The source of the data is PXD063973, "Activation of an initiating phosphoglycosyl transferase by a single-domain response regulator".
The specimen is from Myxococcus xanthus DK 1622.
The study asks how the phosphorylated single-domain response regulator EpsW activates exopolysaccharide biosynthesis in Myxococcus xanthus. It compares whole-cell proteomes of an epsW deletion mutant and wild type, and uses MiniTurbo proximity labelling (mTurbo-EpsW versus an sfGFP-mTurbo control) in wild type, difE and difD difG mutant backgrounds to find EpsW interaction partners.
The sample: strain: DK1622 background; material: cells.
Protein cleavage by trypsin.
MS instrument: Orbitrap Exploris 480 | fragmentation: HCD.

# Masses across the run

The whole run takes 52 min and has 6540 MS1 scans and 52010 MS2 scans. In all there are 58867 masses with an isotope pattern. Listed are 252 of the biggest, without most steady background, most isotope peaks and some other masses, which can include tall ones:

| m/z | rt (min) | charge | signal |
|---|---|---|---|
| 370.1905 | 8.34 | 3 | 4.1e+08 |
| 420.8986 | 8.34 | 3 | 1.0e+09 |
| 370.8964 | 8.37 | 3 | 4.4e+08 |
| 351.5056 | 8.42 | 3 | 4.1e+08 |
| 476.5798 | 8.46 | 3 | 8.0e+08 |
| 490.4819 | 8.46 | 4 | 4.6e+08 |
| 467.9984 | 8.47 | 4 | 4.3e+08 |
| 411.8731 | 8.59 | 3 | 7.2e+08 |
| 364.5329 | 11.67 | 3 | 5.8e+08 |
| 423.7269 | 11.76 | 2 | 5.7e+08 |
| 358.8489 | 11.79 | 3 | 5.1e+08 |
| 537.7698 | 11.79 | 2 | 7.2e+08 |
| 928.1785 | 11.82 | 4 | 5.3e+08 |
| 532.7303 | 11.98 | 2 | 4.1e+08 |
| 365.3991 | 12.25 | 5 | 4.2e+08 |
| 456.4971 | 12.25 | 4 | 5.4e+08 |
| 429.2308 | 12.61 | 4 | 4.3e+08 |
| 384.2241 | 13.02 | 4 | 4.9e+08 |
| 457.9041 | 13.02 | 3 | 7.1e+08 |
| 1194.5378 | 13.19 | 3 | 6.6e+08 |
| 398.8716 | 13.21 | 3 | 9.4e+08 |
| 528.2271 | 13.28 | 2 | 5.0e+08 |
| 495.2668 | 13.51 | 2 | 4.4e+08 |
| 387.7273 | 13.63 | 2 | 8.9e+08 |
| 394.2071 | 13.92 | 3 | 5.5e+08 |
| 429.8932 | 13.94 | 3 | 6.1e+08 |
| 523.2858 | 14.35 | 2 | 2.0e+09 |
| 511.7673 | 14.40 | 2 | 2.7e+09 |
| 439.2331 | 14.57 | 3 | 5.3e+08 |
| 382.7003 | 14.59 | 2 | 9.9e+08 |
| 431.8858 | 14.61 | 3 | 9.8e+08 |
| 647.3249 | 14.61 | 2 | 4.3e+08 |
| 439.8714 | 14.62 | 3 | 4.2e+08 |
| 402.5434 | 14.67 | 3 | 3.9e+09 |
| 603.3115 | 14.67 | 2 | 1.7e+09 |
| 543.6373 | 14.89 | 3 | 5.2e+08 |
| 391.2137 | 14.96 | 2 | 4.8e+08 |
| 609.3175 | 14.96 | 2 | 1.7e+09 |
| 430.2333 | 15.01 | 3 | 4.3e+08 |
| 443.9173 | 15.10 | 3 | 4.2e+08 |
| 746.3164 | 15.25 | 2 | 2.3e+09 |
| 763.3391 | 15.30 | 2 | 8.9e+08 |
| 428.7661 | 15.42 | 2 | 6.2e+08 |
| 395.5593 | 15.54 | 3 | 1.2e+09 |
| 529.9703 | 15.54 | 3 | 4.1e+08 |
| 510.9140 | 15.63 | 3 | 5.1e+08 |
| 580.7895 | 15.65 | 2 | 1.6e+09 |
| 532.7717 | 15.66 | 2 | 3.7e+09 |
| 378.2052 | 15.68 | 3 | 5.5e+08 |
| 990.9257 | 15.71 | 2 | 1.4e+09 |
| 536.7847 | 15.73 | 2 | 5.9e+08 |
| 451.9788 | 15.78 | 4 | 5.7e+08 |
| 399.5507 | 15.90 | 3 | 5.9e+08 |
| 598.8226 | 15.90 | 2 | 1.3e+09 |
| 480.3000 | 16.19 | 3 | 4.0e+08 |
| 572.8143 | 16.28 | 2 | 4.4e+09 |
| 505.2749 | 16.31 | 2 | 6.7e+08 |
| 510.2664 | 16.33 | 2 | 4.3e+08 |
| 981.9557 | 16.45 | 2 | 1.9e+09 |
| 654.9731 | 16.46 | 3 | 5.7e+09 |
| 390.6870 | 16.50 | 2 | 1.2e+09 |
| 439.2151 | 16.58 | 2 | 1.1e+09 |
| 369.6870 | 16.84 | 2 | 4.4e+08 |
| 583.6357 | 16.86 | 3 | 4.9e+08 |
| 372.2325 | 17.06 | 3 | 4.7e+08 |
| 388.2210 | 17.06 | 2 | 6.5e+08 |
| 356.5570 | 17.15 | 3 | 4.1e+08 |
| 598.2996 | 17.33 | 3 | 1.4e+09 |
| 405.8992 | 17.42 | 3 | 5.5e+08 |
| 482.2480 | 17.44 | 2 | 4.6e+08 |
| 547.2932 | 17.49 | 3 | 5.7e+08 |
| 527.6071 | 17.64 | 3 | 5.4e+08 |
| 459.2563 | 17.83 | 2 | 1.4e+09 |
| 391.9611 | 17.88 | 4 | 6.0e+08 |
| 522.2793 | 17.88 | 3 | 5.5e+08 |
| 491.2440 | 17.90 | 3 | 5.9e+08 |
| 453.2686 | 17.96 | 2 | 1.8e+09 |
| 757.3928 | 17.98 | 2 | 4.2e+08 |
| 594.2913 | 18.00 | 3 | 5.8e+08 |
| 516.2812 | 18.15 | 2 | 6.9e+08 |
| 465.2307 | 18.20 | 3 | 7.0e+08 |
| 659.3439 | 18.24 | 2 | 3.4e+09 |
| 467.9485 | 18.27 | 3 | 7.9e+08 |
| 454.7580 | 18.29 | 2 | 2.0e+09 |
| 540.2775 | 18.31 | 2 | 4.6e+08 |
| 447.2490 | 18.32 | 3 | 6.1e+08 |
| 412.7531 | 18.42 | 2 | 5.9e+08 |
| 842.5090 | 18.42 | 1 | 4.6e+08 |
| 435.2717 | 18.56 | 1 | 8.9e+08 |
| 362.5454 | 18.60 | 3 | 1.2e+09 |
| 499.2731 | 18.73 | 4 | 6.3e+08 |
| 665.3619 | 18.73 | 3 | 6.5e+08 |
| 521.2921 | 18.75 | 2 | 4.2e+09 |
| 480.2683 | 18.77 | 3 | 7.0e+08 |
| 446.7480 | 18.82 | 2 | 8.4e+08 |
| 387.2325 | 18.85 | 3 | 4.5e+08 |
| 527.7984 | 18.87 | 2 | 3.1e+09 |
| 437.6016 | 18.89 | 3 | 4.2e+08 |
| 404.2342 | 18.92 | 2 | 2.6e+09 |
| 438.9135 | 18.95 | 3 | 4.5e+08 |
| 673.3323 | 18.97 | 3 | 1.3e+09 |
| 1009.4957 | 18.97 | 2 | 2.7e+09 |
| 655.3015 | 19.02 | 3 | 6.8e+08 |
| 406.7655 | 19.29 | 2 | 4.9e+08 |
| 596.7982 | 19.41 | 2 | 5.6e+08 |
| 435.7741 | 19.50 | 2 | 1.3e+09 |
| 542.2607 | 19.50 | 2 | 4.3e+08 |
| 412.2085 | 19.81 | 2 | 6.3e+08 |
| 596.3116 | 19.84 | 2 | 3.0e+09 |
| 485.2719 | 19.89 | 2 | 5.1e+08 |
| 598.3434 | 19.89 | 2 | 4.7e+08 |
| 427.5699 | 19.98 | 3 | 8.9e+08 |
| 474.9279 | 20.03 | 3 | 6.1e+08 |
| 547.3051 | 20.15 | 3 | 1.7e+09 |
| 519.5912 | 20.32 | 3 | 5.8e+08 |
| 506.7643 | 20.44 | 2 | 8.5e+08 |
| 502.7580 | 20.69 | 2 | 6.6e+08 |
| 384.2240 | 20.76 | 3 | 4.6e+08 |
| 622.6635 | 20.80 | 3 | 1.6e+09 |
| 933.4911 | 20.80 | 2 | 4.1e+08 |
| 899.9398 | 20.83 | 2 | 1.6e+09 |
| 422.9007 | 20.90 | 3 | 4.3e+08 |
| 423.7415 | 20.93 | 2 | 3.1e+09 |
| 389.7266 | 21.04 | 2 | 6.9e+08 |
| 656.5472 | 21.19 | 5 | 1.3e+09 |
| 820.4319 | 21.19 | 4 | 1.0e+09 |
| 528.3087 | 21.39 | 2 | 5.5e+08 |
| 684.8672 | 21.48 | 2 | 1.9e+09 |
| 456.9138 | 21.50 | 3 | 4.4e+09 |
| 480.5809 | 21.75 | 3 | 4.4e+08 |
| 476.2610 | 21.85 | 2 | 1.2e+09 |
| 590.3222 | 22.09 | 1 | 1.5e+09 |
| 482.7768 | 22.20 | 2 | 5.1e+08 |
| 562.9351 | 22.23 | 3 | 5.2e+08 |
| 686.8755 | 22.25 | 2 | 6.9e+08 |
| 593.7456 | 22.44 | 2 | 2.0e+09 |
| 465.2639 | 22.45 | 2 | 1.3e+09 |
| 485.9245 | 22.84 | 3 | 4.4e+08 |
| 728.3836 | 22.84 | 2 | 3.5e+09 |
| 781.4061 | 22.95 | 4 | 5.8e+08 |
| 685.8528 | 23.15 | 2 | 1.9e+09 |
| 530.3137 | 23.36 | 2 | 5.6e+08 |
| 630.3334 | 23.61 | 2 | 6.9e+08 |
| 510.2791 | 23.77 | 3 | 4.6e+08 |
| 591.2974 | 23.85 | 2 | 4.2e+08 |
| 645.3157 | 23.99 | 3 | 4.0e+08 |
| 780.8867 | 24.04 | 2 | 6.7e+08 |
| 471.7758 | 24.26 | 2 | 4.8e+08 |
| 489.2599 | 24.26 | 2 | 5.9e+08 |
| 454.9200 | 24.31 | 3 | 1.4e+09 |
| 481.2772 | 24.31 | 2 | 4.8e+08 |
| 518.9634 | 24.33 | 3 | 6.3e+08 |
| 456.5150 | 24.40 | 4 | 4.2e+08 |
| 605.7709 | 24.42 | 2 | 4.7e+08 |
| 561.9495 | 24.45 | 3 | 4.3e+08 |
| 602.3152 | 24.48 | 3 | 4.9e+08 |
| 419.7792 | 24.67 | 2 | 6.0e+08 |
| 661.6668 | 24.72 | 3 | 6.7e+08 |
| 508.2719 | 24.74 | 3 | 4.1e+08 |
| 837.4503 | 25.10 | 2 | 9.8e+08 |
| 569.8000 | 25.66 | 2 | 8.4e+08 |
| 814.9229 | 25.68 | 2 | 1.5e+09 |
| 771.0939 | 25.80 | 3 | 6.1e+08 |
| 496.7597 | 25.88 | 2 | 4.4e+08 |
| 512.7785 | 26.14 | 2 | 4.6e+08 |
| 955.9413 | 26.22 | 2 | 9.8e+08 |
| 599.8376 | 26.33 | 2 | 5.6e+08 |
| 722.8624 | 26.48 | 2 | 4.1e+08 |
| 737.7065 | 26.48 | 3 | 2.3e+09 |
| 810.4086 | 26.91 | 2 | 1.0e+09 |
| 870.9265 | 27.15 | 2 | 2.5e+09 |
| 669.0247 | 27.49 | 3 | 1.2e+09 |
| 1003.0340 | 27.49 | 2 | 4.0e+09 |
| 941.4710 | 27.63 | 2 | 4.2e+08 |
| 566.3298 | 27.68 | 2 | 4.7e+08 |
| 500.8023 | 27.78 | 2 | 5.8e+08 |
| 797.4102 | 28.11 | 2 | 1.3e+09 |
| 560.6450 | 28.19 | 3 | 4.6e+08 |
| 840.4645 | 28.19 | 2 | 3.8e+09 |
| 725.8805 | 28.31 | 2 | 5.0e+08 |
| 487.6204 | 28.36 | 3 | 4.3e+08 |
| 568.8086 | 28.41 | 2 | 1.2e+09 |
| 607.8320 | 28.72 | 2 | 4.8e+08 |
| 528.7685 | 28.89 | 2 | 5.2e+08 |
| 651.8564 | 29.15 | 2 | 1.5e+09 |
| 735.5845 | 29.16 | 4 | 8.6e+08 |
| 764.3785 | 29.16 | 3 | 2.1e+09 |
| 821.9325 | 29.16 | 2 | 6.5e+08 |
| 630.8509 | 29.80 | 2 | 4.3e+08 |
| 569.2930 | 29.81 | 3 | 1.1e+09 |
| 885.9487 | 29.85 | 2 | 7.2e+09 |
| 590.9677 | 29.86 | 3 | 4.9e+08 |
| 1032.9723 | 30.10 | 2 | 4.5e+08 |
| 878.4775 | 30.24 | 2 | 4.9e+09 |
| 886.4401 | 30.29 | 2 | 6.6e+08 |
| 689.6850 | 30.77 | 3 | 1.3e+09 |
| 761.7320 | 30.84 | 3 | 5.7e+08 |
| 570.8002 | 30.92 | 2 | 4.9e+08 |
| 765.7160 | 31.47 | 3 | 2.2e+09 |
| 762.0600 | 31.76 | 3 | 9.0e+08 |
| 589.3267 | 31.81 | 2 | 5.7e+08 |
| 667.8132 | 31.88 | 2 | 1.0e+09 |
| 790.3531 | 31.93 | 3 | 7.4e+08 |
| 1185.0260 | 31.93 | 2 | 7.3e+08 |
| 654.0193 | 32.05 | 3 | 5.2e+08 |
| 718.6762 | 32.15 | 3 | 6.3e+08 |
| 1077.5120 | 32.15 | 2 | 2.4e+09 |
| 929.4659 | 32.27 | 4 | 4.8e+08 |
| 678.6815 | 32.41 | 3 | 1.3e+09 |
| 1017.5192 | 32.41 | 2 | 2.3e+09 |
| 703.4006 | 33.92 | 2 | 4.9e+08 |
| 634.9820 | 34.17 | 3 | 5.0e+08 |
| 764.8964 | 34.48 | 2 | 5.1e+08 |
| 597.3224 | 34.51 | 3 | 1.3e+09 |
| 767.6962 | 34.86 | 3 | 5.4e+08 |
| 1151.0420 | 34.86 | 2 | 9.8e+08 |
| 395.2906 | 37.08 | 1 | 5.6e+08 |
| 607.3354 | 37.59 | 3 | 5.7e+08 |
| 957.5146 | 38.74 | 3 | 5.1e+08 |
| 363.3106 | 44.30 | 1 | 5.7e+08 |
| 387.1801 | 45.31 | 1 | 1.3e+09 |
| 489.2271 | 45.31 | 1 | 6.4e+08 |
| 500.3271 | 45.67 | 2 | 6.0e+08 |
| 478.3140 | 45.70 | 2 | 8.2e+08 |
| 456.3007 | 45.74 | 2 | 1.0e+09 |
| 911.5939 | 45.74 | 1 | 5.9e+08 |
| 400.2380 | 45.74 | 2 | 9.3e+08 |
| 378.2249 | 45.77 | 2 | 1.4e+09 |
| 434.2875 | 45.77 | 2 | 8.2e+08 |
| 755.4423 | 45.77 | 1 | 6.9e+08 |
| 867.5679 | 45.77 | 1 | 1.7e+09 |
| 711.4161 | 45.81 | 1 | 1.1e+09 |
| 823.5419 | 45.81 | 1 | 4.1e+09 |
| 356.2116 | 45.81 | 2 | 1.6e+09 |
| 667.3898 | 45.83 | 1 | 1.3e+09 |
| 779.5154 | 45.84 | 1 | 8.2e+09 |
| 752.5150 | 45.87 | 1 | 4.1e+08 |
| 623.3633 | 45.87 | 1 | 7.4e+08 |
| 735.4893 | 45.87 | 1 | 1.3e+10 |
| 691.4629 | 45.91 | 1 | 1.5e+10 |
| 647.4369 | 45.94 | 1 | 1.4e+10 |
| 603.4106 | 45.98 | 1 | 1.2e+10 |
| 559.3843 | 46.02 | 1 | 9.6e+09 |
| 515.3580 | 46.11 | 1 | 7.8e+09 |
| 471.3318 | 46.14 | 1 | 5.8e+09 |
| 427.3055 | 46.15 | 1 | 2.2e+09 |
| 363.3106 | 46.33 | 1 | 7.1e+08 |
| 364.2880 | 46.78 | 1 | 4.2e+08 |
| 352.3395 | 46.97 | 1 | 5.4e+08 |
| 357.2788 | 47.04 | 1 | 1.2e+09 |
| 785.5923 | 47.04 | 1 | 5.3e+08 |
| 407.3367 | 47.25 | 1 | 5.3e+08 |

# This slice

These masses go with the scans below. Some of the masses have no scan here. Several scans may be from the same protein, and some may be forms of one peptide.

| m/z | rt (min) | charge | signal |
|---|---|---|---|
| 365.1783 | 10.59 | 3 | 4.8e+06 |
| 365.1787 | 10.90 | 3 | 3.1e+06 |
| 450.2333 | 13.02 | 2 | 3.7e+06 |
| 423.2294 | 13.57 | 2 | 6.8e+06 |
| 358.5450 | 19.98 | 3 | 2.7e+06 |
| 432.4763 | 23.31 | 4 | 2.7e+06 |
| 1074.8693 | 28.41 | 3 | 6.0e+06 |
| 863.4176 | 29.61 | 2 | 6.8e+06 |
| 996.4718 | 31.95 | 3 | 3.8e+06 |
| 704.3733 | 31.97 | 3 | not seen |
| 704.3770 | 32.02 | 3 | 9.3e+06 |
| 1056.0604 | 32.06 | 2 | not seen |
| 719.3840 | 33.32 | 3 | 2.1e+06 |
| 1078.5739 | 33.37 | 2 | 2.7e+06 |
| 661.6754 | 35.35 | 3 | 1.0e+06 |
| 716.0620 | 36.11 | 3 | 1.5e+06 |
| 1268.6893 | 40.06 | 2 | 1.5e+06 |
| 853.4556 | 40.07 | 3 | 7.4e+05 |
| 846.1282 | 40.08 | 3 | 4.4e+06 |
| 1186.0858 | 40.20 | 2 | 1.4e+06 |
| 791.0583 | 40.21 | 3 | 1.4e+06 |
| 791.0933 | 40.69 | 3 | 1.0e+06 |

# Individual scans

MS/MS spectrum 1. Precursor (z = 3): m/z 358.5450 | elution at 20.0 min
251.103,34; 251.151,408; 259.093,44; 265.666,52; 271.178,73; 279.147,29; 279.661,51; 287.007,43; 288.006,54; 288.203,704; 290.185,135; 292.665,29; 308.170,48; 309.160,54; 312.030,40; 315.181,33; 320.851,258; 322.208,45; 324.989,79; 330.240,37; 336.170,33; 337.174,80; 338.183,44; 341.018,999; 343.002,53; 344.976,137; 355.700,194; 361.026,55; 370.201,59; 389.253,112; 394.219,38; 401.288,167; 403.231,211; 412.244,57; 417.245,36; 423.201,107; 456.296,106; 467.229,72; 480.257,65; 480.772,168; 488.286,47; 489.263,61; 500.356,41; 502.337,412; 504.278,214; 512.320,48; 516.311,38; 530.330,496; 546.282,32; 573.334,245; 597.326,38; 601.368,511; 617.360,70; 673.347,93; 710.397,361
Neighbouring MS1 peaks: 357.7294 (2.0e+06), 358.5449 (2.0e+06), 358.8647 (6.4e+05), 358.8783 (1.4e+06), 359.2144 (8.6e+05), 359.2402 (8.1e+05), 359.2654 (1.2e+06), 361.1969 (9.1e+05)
Rank 1: LHIHGLDLR [confident]
Protein: Oxidoreductase, short chain dehydrogenase/reductase family (MXAN_1171, Q1DD42)
Explained peaks:
ion	m/z
b2	251.15
y2-17	271.18
b5^2	279.66
y2	288.20
int IHG	308.17
y8^3	320.85
y6^2	355.70
y3	403.23
y7^2	412.24
int HGLD	423.20
y8^2	480.77
y4	516.31
y5	573.33
y6	710.40

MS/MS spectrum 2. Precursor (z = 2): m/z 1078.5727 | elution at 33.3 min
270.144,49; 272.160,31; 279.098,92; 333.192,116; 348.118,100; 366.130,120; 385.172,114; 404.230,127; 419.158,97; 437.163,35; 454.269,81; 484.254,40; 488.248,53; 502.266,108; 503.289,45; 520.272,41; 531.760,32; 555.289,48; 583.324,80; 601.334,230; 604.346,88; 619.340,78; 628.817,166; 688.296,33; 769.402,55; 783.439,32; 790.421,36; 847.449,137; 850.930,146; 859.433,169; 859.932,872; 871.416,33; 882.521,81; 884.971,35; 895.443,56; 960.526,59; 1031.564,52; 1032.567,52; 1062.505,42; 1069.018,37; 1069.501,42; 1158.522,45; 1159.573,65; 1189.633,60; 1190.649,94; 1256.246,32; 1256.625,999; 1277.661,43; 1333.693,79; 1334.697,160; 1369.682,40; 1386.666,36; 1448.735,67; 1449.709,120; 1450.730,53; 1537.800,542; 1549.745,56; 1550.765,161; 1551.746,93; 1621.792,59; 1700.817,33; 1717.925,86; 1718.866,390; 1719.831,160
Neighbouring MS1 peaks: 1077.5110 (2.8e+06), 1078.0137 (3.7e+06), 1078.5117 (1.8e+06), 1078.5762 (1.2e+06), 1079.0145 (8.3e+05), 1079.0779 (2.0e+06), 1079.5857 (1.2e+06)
Rank 1: SAIFTVPALPPPPPSEPGPER [probable]
Protein: Oxidoreductase, short chain dehydrogenase/reductase family (MXAN_1171, Q1DD42)
Explained peaks:
ion	m/z
b3	272.16
b5-18	502.27
b5	520.27
y10^2	531.76
y5	555.29
b6-18	601.33
b6	619.34
y12^2	628.82
y15^2	769.40
y11	1159.57
y12	1256.63
y15	1537.80
Likely also present: YDSAPATDGSGTALGWTVAWK (2+, m/z 1077.51): b2 279.10, y2 333.19, b3 366.13, y3 404.23, b4 437.16, y5 604.35, y6 790.42, y7 847.45, y8 960.53, y9 1031.56, y11 1189.63, y13 1333.69

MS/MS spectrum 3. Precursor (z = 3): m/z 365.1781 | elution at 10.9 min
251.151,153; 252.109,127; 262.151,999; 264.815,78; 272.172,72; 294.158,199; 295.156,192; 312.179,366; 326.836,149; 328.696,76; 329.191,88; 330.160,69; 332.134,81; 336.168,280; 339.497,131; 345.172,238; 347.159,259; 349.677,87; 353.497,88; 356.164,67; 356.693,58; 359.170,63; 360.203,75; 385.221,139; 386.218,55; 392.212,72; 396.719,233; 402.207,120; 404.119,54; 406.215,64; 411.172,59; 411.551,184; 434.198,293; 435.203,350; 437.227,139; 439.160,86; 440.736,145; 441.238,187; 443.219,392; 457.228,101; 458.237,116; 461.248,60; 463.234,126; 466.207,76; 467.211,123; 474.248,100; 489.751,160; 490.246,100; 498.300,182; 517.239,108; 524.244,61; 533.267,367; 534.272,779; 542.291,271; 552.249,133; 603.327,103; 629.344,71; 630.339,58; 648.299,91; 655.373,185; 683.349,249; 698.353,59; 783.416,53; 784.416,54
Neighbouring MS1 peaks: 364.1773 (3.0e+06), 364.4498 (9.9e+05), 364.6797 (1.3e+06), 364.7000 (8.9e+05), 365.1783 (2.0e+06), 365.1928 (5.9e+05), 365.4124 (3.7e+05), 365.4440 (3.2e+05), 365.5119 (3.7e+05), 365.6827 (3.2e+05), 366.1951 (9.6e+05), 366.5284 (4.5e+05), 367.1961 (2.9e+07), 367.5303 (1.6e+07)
Rank 1: DGEHLVMHR [confident]
Protein: L-serine dehydratase (sdaA, Q1CZ56)
Explained peaks:
ion	m/z
y6^3	264.82
y2-17	295.16
y2	312.18
y8^3	326.84
y6^2	396.72
b4	439.16
y3	443.22
y7^2	461.25
y8^2	489.75
a5	524.24
y4	542.29
b5	552.25
y5	655.37

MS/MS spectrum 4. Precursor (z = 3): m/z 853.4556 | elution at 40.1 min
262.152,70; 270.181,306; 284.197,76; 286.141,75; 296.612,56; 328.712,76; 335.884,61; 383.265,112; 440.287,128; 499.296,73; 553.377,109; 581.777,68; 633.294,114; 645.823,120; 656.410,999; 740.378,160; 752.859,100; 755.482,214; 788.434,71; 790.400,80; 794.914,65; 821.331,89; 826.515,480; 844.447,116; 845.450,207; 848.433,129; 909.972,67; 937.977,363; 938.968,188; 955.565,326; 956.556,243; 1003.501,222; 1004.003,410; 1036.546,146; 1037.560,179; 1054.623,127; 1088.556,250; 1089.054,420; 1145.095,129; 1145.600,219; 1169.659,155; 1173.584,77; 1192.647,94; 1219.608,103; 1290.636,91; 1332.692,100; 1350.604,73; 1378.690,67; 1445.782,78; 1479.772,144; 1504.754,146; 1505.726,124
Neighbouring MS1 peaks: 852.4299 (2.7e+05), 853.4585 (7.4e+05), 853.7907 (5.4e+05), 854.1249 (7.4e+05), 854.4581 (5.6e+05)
Rank 1: AVVLGLMGETPEAVDVEAVPAIISR with a sodium ion in place of a proton (+21.982 Da); the site is not settled [probable]
Protein: L-serine dehydratase (sdaA, Q1CZ56)
Explained peaks:
ion	m/z
y2	262.15
b3	270.18
int LGL	284.20
int AVD	286.14
y6^2	328.71
b4	383.27
b5	440.29
b6	553.38
y6	656.41
y7	755.48
y8	826.52
y18^2	937.98
y9	955.57
y19^2	1003.50
y19^2+i	1004.00
y10	1054.62
y21^2	1088.56
y21^2+i	1089.05
y22^2	1145.10
y22^2+i	1145.60
y11	1169.66
b12	1219.61
b13	1290.64
b15	1504.75

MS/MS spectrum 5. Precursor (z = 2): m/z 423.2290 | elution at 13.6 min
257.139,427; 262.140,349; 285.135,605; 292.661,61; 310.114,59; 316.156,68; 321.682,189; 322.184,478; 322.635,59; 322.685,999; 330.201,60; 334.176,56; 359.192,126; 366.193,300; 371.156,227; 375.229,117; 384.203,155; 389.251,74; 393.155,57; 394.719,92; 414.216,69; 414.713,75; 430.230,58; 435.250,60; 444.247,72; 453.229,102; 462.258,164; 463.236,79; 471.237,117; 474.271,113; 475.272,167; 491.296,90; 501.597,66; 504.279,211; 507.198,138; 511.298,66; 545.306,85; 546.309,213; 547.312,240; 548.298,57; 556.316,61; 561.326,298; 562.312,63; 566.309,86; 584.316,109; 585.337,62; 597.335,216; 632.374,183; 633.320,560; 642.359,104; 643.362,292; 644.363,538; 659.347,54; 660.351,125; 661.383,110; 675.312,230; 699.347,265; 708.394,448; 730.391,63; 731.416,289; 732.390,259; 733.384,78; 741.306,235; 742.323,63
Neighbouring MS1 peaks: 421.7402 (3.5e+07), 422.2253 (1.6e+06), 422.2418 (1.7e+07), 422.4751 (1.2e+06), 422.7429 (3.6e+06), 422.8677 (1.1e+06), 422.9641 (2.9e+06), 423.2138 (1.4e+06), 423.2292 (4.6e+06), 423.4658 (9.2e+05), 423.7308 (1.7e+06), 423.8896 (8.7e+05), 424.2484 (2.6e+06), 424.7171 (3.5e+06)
Rank 1: HFVSLDK [confident]
Protein: L-serine dehydratase (sdaA, Q1CZ56)
Explained peaks:
ion	m/z
a2	257.14
y2	262.14
b2	285.14
b5^2	292.66
int FVS	334.18
b3-18	366.19
y3	375.23
b3	384.20
parent-17^2	414.71
y4-18	444.25
b4-18	453.23
y4	462.26
b4	471.24
y5	561.33
b5-18	566.31
b5	584.32
b6	699.35
y6	708.39

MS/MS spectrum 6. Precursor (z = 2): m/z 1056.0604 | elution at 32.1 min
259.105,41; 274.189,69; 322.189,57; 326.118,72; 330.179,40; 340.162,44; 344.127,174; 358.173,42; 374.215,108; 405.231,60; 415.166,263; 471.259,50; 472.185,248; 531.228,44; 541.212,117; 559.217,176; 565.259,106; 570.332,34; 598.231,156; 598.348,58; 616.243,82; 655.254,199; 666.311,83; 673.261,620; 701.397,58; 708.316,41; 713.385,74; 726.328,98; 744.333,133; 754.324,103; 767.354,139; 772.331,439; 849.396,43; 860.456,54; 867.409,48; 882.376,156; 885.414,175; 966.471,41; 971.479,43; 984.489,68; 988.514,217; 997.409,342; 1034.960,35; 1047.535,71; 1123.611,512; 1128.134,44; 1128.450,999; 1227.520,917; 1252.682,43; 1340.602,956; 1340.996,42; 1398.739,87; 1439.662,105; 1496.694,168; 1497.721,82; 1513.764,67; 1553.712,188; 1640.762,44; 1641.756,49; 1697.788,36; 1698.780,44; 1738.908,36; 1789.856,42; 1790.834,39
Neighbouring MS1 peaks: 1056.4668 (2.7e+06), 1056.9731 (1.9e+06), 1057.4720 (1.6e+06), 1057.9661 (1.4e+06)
Rank 1: KVQELDFQPPLDIVDGAAR [probable]
Protein: Oxidoreductase, short chain dehydrogenase/reductase family (MXAN_1171, Q1DD42)
Explained peaks:
ion	m/z
y4	374.22
y7	701.40
b6	713.39
b7	860.46
b8-17	971.48
b8	988.51
y11	1123.61
y13	1398.74
y14	1513.76

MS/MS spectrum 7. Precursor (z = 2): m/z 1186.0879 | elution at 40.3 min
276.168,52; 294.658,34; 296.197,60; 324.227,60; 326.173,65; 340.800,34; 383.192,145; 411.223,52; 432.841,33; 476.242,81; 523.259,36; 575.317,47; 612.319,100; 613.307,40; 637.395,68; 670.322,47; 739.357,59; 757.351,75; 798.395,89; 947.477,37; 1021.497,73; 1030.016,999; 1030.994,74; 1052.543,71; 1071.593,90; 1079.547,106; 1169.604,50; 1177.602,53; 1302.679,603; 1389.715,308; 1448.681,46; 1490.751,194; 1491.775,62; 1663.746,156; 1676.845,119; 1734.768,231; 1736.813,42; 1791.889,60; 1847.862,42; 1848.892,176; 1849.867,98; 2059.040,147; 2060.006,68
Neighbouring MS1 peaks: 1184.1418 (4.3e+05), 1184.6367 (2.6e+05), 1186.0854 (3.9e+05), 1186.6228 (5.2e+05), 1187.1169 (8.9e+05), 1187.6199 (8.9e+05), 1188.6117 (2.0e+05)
Rank 1: VVDPIIASENSGEYVWGNFFK [probable]
Protein: Oxidoreductase, short chain dehydrogenase/reductase family (MXAN_1171, Q1DD42)
Explained peaks:
ion	m/z
b4	411.22
y5	612.32
b6	637.40
y6	798.40
y14	1663.75
y15	1734.77
y16	1847.86
b19-18	2060.01

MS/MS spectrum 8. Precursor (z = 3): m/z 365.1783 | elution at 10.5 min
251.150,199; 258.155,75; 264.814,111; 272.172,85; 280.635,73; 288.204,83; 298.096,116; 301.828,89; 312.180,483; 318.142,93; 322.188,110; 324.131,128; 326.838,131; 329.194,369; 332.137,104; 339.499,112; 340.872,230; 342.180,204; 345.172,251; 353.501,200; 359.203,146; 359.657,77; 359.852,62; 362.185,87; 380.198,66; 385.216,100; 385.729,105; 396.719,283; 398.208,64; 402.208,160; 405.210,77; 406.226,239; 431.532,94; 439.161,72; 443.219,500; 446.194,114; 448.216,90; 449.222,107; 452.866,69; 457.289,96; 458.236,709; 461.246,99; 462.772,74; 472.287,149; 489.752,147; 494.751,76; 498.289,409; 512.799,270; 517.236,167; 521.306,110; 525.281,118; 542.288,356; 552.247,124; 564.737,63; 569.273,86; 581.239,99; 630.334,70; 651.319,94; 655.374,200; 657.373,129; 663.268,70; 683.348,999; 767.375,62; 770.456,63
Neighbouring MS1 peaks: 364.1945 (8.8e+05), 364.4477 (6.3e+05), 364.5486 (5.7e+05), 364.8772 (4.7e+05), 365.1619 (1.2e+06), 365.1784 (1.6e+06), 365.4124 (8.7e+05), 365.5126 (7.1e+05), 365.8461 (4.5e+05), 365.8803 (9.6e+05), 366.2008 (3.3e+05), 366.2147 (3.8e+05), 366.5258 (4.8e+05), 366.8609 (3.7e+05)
Same precursor as scan 3 and at about the same time. The peaks in common include that scan's y3, y4, y5, y6^2, y6^3, y7^2, y8^2 and y8^3.
Rank 1: DGEHLVMHR [confident]
Protein: L-serine dehydratase (sdaA, Q1CZ56)
Explained peaks:
ion	m/z
y6^3	264.81
y2	312.18
int GEH	324.13
y8^3	326.84
int EHL-18	362.19
int EHL	380.20
y6^2	396.72
b4	439.16
y3	443.22
y7^2	461.25
y8^2	489.75
y4	542.29
b5	552.25
b6	651.32
y5	655.37

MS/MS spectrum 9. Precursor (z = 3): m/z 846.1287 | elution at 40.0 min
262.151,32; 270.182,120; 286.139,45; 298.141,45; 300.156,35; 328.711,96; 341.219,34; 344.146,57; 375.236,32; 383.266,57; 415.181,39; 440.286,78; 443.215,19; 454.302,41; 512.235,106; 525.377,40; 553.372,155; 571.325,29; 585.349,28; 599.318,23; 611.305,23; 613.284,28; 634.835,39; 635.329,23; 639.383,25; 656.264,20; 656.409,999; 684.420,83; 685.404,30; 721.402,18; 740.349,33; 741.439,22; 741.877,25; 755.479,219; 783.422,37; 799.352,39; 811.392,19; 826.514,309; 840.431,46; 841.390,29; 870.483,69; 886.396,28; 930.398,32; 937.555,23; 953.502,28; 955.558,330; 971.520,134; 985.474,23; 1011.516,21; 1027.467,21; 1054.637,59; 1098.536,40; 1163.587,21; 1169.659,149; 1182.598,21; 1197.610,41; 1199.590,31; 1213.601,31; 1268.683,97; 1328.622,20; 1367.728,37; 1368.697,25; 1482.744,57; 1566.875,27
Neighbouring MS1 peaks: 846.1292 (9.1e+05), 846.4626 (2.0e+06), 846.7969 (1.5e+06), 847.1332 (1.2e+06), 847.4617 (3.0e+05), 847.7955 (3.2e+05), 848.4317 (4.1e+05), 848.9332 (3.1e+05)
Relative to scan 4, this peptide measures about 21.98 Da lighter. Recurring here: that scan's y2, y6, y6^2, y7, y8, y9, y10 and y11. Shifted by that mass: that scan's b12 to 1197.61, b15 to 1482.74.
Rank 1: AVVLGLMGETPEAVDVEAVPAIISR [confident]
Protein: L-serine dehydratase (sdaA, Q1CZ56)
Explained peaks:
ion	m/z
y2	262.15
b3	270.18
int AVD	286.14
int PEA	298.14
int EAV	300.16
y6^2	328.71
int DVE	344.15
y3	375.24
b4	383.27
int EAVD	415.18
b5	440.29
int VDVE	443.22
int PEAVD	512.24
a6	525.38
b6	553.37
int PEAVDV	611.31
y6-17	639.38
y6	656.41
b7	684.42
b8	741.44
y7	755.48
y15^2	783.42
y8	826.51
b9	870.48
y9-18	937.56
b10-18	953.50
y9	955.56
b10	971.52
y10	1054.64
y11	1169.66
b12	1197.61
parent^2	1268.68
b14	1367.73
b15	1482.74

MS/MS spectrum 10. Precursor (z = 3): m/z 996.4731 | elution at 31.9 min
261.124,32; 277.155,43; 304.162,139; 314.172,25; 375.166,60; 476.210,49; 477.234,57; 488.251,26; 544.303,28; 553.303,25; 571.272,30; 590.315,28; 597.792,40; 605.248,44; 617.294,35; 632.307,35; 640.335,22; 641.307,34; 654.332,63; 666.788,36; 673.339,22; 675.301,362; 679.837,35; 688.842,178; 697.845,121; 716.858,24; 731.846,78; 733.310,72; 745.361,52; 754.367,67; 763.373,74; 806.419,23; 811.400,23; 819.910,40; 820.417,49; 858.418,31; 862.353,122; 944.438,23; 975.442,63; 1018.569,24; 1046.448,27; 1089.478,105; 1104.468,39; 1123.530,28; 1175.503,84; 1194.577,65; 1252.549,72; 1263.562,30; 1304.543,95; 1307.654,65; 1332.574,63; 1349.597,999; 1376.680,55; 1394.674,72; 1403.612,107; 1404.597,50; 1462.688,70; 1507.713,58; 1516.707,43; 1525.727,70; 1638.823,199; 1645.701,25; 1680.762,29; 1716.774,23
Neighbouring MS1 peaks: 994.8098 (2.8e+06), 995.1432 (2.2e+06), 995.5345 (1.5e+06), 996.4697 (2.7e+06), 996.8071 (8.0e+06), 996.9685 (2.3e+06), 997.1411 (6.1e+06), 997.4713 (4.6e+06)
Rank 1: SSDPALGIHSSAALSMLPYNLEQEGDER [confident]
Protein: Oxidoreductase, short chain dehydrogenase/reductase family (MXAN_1171, Q1DD42)
Explained peaks:
ion	m/z
int PY	261.12
y2	304.16
int PYN	375.17
y4	476.21
int LPYN	488.25
b6	571.27
b13^2	597.79
y5	605.25
int PYNLE	617.29
b14^2	654.33
y11-17^2	666.79
y11^2	675.30
b15-18^2	688.84
b15^2	697.85
y12^2	731.85
y6	733.31
b16-18^2	754.37
b16^2	763.37
b17^2	819.91
b17^2+i	820.42
y7	862.35
y8	975.44
y9	1089.48
b12	1123.53
b13	1194.58
y10	1252.55
b14	1307.65
y11-17	1332.57
y11	1349.60
b15-18	1376.68
b15	1394.67
y12	1462.69
b16-18	1507.71
b16	1525.73
b17	1638.82
y14	1680.76

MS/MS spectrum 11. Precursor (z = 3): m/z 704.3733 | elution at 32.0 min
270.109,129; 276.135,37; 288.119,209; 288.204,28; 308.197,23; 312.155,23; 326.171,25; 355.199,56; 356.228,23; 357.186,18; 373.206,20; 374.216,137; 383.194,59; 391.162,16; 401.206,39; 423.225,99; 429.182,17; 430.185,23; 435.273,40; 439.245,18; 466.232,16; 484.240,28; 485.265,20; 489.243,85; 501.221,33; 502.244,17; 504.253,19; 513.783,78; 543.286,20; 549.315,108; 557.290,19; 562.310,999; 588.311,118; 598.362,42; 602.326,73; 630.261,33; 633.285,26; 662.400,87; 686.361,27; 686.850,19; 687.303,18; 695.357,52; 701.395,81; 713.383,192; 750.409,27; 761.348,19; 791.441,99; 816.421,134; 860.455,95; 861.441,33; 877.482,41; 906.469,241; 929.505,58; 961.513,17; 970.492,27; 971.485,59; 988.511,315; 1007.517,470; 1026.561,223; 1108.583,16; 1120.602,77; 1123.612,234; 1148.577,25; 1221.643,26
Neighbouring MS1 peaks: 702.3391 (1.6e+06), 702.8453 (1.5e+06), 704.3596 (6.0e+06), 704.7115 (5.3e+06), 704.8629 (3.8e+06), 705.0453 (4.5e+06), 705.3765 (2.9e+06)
Same neutral mass as scan 6, in a different charge state and at about the same time. Recurring here: that scan's b6, b7, b8, y4, y7 and y11.
Rank 1: KVQELDFQPPLDIVDGAAR [confident]
Protein: Oxidoreductase, short chain dehydrogenase/reductase family (MXAN_1171, Q1DD42)
Explained peaks:
ion	m/z
int FQ	276.14
int PPL	308.20
int PLD	326.17
b3	356.23
y4-17	357.19
y4	374.22
int DFQ	391.16
int PPLD	423.23
y5	489.24
y10^2	513.78
b9^2	543.29
y11^2	562.31
y6	588.31
b5	598.36
y7	701.40
b6	713.38
y8	816.42
b7	860.46
y9	929.51
b8-18	970.49
b8-17	971.49
b8	988.51
y10	1026.56
y11	1123.61
Likely also present: ADTLTDEINFLR (2+, m/z 704.36): b3 288.12, y2 288.20, b4 401.21, y3 435.27, y4 549.32, y5 662.40, y6 791.44, y7 906.47, y8 1007.52, y9 1120.60, y10 1221.64

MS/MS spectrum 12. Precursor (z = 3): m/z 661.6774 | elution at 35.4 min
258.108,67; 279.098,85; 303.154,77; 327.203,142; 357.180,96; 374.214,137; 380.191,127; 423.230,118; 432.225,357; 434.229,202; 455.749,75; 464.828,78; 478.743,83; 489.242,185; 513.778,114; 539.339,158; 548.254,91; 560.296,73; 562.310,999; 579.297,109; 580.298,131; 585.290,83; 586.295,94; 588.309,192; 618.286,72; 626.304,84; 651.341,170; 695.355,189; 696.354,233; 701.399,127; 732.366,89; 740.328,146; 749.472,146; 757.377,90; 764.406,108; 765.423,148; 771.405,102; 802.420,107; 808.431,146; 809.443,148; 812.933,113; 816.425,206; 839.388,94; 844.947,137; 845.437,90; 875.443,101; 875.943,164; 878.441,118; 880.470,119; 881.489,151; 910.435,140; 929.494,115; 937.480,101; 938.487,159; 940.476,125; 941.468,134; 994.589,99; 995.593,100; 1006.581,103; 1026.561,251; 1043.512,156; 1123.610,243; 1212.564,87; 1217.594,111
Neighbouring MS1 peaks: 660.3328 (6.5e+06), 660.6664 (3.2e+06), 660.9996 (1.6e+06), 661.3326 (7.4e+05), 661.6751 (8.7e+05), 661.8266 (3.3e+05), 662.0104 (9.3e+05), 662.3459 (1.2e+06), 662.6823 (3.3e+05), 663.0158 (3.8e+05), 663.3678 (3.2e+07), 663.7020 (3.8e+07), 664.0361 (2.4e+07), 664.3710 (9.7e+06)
Against scan 11, this peptide measures about 128.09 Da lighter. Recurring here: scan 11's y6, y7, y8, y9, y10, y10^2, y11 and y11^2. Moved by the same mass: that scan's b6 to 585.29 (b5 here), b7 to 732.37 (b6 here).
Rank 1: VQELDFQPPLDIVDGAAR [confident]
Protein: Oxidoreductase, short chain dehydrogenase/reductase family (MXAN_1171, Q1DD42)
Explained peaks:
ion	m/z
b3	357.18
y4	374.21
y5	489.24
y10^2	513.78
y11^2	562.31
b5	585.29
y6	588.31
y7	701.40
b6	732.37
y14^2	757.38
y8	816.43
y16^2	878.44
y9	929.49
y10	1026.56
y11	1123.61

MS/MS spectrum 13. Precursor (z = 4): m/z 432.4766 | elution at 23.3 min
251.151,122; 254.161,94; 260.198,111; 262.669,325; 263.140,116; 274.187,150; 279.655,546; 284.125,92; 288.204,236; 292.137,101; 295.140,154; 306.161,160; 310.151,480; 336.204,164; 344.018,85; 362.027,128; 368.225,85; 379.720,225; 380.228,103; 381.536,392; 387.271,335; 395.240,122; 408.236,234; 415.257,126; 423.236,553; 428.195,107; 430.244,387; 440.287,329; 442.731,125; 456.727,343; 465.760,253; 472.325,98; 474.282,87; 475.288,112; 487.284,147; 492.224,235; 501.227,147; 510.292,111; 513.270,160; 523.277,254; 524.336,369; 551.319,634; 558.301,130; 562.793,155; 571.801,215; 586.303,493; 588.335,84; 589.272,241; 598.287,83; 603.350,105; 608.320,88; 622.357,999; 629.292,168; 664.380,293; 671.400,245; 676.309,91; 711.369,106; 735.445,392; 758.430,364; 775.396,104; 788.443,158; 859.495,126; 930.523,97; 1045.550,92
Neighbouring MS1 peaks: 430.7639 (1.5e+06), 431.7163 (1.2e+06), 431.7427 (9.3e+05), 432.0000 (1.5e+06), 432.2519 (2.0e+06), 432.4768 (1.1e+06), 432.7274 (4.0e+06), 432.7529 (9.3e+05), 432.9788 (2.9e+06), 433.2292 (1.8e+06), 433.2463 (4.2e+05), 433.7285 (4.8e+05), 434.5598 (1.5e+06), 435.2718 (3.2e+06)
Rank 1: RPPGFYGHLLPGEMR [probable]
Protein: Oxidoreductase, short chain dehydrogenase/reductase family (MXAN_1171, Q1DD42)
Explained peaks:
ion	m/z
b2	254.16
y5^2	295.14
y2	306.16
b4	408.24
b8^2	456.73
y4	492.22
b9^2	513.27
y5	589.27
b13^2	711.37
b7	775.40

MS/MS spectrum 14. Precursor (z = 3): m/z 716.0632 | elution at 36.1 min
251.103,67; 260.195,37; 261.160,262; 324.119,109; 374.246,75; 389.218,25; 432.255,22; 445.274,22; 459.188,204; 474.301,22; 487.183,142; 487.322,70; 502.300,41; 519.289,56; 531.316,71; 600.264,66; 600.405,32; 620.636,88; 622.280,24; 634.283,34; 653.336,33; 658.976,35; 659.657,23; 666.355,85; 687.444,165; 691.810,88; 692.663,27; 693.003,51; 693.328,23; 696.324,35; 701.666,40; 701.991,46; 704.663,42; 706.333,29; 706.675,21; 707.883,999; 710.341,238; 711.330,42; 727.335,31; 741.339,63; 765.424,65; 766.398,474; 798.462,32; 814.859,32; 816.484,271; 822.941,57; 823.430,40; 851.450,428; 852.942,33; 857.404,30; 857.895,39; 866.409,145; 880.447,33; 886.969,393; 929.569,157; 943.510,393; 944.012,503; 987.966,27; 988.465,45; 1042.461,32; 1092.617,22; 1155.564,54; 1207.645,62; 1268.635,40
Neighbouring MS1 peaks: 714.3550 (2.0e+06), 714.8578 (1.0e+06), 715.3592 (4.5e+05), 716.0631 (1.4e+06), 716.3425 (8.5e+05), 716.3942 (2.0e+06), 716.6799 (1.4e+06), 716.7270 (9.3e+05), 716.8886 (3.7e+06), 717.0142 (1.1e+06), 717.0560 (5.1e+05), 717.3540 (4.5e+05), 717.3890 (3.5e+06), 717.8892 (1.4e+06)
Rank 1: FLLAGLPEEDRIAFLSAAGR [probable]
Protein: Oxidoreductase, short chain dehydrogenase/reductase family (MXAN_1171, Q1DD42)
Explained peaks:
ion	m/z
b2	261.16
b3	374.25
b4	445.27
b5	502.30
y10^2	531.32
y14^2	766.40
y15^2	822.94
y16^2	851.45
b16^2	886.97
y18^2	943.51
y18^2+i	944.01
Likely also present: QPDYLESLGGLLK (2+, m/z 716.89): y2 260.20, y5 487.32, y6 600.41, y7 687.44, y8 816.48, y9 929.57

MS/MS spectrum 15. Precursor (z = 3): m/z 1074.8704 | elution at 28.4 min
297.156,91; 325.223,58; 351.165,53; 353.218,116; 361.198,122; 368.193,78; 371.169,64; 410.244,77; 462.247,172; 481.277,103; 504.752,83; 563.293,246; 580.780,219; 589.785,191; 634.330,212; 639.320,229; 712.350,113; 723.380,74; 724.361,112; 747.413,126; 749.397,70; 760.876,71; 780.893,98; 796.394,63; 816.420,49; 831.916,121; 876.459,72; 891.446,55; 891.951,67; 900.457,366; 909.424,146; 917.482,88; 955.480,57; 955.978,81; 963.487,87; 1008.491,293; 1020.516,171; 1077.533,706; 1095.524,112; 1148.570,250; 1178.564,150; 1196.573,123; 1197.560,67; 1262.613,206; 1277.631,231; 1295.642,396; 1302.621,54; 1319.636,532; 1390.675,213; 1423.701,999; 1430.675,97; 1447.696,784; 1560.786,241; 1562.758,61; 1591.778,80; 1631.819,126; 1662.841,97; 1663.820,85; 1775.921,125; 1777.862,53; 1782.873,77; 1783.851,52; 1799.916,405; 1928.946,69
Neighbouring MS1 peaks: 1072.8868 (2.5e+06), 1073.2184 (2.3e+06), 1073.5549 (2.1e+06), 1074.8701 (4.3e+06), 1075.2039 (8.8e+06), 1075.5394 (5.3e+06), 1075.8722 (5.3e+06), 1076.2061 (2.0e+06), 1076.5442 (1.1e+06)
Rank 1: ALLAGHDAC[Carbamidomethyl]VSTVQPAALGAGNAGGSELATTWR [confident]
Protein: Oxidoreductase, short chain dehydrogenase/reductase family (MXAN_1171, Q1DD42)
Explained peaks:
ion	m/z
int QPA	297.16
int PAAL	353.22
y2	361.20
int QPAA	368.19
y3	462.25
int PAALGA	481.28
b10^2	504.75
y4	563.29
b12-18^2	589.79
y5	634.33
b13-18^2	639.32
b14^2	712.35
y15^2	724.36
y6	747.41
b8	749.40
b15^2	760.88
y16^2	780.89
b16^2	796.39
y17^2	816.42
b17^2	831.92
y7	876.46
y19-18^2	891.45
y19-17^2	891.95
y19^2	900.46
b9	909.42
y20-18^2	955.48
y20-17^2	955.98
y8	963.49
b10	1008.49
y9	1020.52
y10	1077.53
b11	1095.52
y11	1148.57
b12-18	1178.56
b12	1196.57
y12	1262.61
b13-18	1277.63
b13	1295.64
y13-17	1302.62
y13	1319.64
y14	1390.68
b14	1423.70
y15-17	1430.68
y15	1447.70
y16	1560.79
b16	1591.78
y17	1631.82
b17	1662.84
b18	1775.92
y19-17	1782.87
y19	1799.92

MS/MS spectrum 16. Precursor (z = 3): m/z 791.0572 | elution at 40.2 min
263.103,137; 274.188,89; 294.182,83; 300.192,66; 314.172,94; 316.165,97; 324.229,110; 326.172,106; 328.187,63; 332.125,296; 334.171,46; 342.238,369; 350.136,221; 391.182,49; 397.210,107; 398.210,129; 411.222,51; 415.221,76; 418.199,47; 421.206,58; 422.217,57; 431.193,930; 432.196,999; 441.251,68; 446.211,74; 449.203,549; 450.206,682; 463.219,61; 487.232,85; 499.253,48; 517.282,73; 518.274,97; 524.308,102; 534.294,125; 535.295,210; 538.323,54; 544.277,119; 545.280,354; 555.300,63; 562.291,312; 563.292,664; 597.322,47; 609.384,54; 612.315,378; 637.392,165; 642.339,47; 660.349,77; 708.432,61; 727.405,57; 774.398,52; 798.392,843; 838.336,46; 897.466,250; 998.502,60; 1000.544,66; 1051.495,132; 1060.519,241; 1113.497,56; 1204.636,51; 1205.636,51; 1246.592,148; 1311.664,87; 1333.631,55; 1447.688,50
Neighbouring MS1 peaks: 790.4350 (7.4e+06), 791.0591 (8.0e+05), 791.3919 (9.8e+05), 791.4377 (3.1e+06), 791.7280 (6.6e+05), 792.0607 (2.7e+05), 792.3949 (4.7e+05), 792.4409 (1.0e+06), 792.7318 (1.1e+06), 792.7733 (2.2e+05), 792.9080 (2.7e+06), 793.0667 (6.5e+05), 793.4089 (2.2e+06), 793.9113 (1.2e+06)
The same neutral mass as scan 7, in a different charge state and at about the same time. Shared peaks include scan 7's b4, b6, y5 and y6.
Rank 1: VVDPIIASENSGEYVWGNFFK [confident]
Protein: Oxidoreductase, short chain dehydrogenase/reductase family (MXAN_1171, Q1DD42)
Explained peaks:
ion	m/z
y2	294.18
b3	314.17
int PII	324.23
int DPI	326.17
int GEY-18	332.13
int GEY	350.14
y6-17^2	391.18
b4	411.22
y3	441.25
int GEYV	449.20
b5	524.31
y4	555.30
y5	612.32
b6	637.39
b7	708.43
y6	798.39
y7	897.47
y8	1060.52
y10	1246.59
y11	1333.63

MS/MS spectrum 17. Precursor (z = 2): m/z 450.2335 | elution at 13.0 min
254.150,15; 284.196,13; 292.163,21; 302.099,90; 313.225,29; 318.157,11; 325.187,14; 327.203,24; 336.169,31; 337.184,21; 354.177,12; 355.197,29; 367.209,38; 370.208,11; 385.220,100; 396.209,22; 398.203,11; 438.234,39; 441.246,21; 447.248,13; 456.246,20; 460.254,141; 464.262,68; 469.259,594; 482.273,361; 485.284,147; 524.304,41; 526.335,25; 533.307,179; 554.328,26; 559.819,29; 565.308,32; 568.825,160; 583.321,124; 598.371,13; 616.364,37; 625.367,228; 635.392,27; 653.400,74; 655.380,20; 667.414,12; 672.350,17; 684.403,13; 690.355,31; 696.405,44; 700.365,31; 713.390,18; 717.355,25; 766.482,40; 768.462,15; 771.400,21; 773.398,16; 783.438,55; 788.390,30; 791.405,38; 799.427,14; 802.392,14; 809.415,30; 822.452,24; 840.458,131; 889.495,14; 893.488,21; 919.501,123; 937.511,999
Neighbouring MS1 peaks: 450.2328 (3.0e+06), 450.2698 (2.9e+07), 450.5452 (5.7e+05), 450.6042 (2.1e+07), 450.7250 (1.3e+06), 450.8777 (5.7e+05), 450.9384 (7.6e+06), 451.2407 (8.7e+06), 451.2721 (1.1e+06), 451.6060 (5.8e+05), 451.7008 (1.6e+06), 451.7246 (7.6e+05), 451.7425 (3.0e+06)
Rank 1: ADDLPAAAR [probable]
Protein: Oxidoreductase, short chain dehydrogenase/reductase family (MXAN_1171, Q1DD42)
Explained peaks:
ion	m/z
b3	302.10
y5	485.28
y6	598.37
y7	713.39

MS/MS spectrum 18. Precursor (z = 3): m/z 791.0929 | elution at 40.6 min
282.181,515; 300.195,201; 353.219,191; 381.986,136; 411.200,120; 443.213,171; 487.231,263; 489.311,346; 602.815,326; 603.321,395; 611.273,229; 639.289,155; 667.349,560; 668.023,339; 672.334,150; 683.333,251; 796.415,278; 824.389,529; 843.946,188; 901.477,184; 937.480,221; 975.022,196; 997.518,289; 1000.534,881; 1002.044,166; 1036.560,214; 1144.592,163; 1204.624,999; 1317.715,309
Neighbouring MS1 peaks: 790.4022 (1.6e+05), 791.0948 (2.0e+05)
Rank 1: VVTAPTN[Deamidated]GAAGIIPAVLHYYWR as its M+1 isotope [probable]
Protein: L-serine dehydratase (sdaA, Q1CZ56)
Explained peaks:
ion	m/z
b3-18	282.18
b3	300.20
b4-18	353.22
y9^2	602.82
y9^2+i	603.32
y5	824.39
y15^2	843.95
y16^2	901.48
y6	937.48
y18^2	1000.53
y9	1204.62
y10	1317.72

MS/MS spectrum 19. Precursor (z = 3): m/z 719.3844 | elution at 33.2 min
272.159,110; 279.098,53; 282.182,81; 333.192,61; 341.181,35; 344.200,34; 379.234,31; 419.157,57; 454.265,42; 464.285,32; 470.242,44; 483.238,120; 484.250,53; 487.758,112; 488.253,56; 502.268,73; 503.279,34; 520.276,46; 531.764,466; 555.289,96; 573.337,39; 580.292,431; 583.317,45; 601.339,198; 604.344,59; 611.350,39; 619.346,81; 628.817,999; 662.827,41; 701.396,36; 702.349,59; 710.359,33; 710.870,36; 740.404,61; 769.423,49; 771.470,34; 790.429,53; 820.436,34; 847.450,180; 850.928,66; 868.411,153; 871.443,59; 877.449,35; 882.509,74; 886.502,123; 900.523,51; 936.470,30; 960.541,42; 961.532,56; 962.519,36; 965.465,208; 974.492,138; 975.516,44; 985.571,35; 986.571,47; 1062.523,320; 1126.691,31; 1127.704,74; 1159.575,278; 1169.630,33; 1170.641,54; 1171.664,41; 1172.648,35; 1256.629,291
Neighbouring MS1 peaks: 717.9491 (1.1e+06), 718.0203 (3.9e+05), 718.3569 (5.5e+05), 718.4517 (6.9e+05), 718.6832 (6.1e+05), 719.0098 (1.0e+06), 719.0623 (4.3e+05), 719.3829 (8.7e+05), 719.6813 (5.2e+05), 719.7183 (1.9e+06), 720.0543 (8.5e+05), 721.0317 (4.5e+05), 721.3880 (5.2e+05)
Same neutral mass as scan 2, at another charge and at about the same time. Shared peaks include that scan's b3, b5, b6, y5, y10^2, y11, y12 and y12^2.
Rank 1: SAIFTVPALPPPPPSEPGPER [probable]
Protein: Oxidoreductase, short chain dehydrogenase/reductase family (MXAN_1171, Q1DD42)
Explained peaks:
ion	m/z
b3	272.16
int PAL	282.18
int PALP	379.23
y9^2	483.24
b5-18	502.27
b5	520.28
y10^2	531.76
y5	555.29
int PALPPP	573.34
y11^2	580.29
b6-18	601.34
b6	619.35
y12^2	628.82
b8-18	769.42
y8	868.41
b9-18	882.51
b9	900.52
y9	965.47
y10	1062.52
y11	1159.58
y12	1256.63
Likely also present: AREVGQVMLGQVDGLALEIR (3+, m/z 718.73): b7 740.40, y7 771.47, b8 871.44, y8 886.50, y9 985.57, y11 1170.64

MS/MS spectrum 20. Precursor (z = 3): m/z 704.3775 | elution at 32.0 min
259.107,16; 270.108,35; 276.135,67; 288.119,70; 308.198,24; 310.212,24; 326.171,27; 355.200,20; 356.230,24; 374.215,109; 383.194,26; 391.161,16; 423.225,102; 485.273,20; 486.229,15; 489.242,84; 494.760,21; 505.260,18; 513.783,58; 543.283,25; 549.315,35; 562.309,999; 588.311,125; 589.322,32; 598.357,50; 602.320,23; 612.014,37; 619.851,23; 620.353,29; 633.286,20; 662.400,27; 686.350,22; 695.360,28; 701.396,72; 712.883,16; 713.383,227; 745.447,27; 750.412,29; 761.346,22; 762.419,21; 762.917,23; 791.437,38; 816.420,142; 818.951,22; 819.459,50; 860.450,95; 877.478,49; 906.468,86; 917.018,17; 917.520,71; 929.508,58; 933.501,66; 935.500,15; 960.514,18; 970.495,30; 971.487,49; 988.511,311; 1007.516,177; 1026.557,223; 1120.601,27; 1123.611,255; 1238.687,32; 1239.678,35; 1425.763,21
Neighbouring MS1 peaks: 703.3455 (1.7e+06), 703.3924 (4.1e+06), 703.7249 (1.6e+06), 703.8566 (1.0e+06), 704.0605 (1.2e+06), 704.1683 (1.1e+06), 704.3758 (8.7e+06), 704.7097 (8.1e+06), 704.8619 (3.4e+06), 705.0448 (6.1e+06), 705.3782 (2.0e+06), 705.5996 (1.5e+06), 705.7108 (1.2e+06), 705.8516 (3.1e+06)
Same neutral mass as scan 6, at another charge and at about the same time. The peaks in common include that scan's b6, b7, b8, y4, y7 and y11.
Rank 1: KVQELDFQPPLDIVDGAAR [confident]
Protein: Oxidoreductase, short chain dehydrogenase/reductase family (MXAN_1171, Q1DD42)
Explained peaks:
ion	m/z
int FQ	276.14
int PPL	308.20
int PLD	326.17
b3	356.23
y4	374.22
int DFQ	391.16
int PPLD	423.23
b4	485.27
y5	489.24
b8^2	494.76
y10^2	513.78
b9^2	543.28
y11^2	562.31
y6	588.31
b5	598.36
y7	701.40
b6	713.38
y8	816.42
b7	860.45
y9	929.51
a8	960.51
b8-18	970.50
b8-17	971.49
b8	988.51
y10	1026.56
y11	1123.61
Likely also present: ADTLTDEINFLR (2+, m/z 704.36): b3 288.12, y4 549.32, y5 662.40, y6 791.44, y7 906.47, y8 1007.52, y9 1120.60

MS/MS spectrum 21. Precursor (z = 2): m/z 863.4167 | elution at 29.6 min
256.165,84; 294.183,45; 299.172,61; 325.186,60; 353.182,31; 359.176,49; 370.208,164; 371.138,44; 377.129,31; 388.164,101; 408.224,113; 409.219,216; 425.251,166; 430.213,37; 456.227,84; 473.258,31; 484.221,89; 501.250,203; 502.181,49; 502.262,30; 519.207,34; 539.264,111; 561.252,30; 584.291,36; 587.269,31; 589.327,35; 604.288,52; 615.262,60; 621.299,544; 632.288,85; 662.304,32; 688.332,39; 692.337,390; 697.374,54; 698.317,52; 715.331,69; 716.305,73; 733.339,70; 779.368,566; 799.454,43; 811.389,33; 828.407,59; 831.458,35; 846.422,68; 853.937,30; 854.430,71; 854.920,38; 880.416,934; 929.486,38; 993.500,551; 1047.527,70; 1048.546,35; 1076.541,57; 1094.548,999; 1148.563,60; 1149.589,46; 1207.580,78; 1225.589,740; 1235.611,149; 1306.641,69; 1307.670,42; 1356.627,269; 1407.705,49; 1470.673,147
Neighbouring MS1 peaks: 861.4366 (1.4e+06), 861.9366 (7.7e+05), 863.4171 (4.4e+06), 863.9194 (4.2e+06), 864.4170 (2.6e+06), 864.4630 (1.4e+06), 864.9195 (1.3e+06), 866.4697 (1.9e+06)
Rank 1: AALNMMTLTSAPDYAR [confident]
Protein: Oxidoreductase, short chain dehydrogenase/reductase family (MXAN_1171, Q1DD42)
Explained peaks:
ion	m/z
b3	256.17
int ALN	299.17
b4-17	353.18
int LNM	359.18
b4	370.21
int NMM	377.13
y3	409.22
int ALNM	430.21
b5-17	484.22
b5	501.25
y10-17^2	539.26
y11-18^2	604.29
b6-17	615.26
y5	621.30
b6	632.29
y6	692.34
b7-18	715.33
b7-17	716.31
b7	733.34
y7	779.37
b8-18	828.41
b8	846.42
y8	880.42
y9	993.50
y10-18	1076.54
y10	1094.55
y11-18	1207.58
y11	1225.59
y12	1356.63
y13	1470.67

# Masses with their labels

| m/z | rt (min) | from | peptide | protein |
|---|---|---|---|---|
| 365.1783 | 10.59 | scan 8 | DGEHLVMHR | sdaA |
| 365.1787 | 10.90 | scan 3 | DGEHLVMHR | sdaA |
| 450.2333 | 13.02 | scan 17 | ADDLPAAAR | Oxidoreductase, short chain dehydrogenase/reductase family (Q1DD42) |
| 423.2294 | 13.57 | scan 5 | HFVSLDK | sdaA |
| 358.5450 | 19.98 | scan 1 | LHIHGLDLR | Oxidoreductase, short chain dehydrogenase/reductase family (Q1DD42) |
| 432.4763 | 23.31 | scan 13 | RPPGFYGHLLPGEMR | Oxidoreductase, short chain dehydrogenase/reductase family (Q1DD42) |
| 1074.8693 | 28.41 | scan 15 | ALLAGHDAC[Carbamidomethyl]VSTVQPAALGAGNAGGSELATTWR | Oxidoreductase, short chain dehydrogenase/reductase family (Q1DD42) |
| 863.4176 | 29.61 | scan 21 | AALNMMTLTSAPDYAR | Oxidoreductase, short chain dehydrogenase/reductase family (Q1DD42) |
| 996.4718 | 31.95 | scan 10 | SSDPALGIHSSAALSMLPYNLEQEGDER | Oxidoreductase, short chain dehydrogenase/reductase family (Q1DD42) |
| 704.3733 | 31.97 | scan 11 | KVQELDFQPPLDIVDGAAR | Oxidoreductase, short chain dehydrogenase/reductase family (Q1DD42) |
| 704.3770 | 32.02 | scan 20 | KVQELDFQPPLDIVDGAAR | Oxidoreductase, short chain dehydrogenase/reductase family (Q1DD42) |
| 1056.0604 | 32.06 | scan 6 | KVQELDFQPPLDIVDGAAR | Oxidoreductase, short chain dehydrogenase/reductase family (Q1DD42) |
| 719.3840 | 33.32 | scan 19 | SAIFTVPALPPPPPSEPGPER | Oxidoreductase, short chain dehydrogenase/reductase family (Q1DD42) |
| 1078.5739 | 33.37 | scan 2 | SAIFTVPALPPPPPSEPGPER | Oxidoreductase, short chain dehydrogenase/reductase family (Q1DD42) |
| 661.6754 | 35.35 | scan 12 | VQELDFQPPLDIVDGAAR | Oxidoreductase, short chain dehydrogenase/reductase family (Q1DD42) |
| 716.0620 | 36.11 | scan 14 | FLLAGLPEEDRIAFLSAAGR | Oxidoreductase, short chain dehydrogenase/reductase family (Q1DD42) |
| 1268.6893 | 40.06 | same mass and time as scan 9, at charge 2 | AVVLGLMGETPEAVDVEAVPAIISR | sdaA |
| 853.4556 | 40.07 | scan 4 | AVVLGLMGETPEAVDVEAVPAIISR with a sodium ion in place of a proton (+21.982 Da); the site is not settled | sdaA |
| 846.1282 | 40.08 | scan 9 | AVVLGLMGETPEAVDVEAVPAIISR | sdaA |
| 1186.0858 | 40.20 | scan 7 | VVDPIIASENSGEYVWGNFFK | Oxidoreductase, short chain dehydrogenase/reductase family (Q1DD42) |
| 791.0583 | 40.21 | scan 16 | VVDPIIASENSGEYVWGNFFK | Oxidoreductase, short chain dehydrogenase/reductase family (Q1DD42) |
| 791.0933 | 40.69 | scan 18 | VVTAPTN[Deamidated]GAAGIIPAVLHYYWR as its M+1 isotope | sdaA |

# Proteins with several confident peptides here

- Scans 1, 2, 6, 7, 10, 11, 12, 13, 14, 15, 16, 17, 19, 20 and 21: 11 peptides of Oxidoreductase, short chain dehydrogenase/reductase family (MXAN_1171, Q1DD42). These scans cover residues 40-59, 102-122, 221-229, 261-275, 277-346, 440-455 and 480-519 of its 526 residues.
- Scans 3, 4, 5, 8, 9 and 18: 4 peptides of L-serine dehydratase (sdaA, Q1CZ56). These scans cover residues 66-90, 109-117, 288-309 and 424-430 of its 471 residues.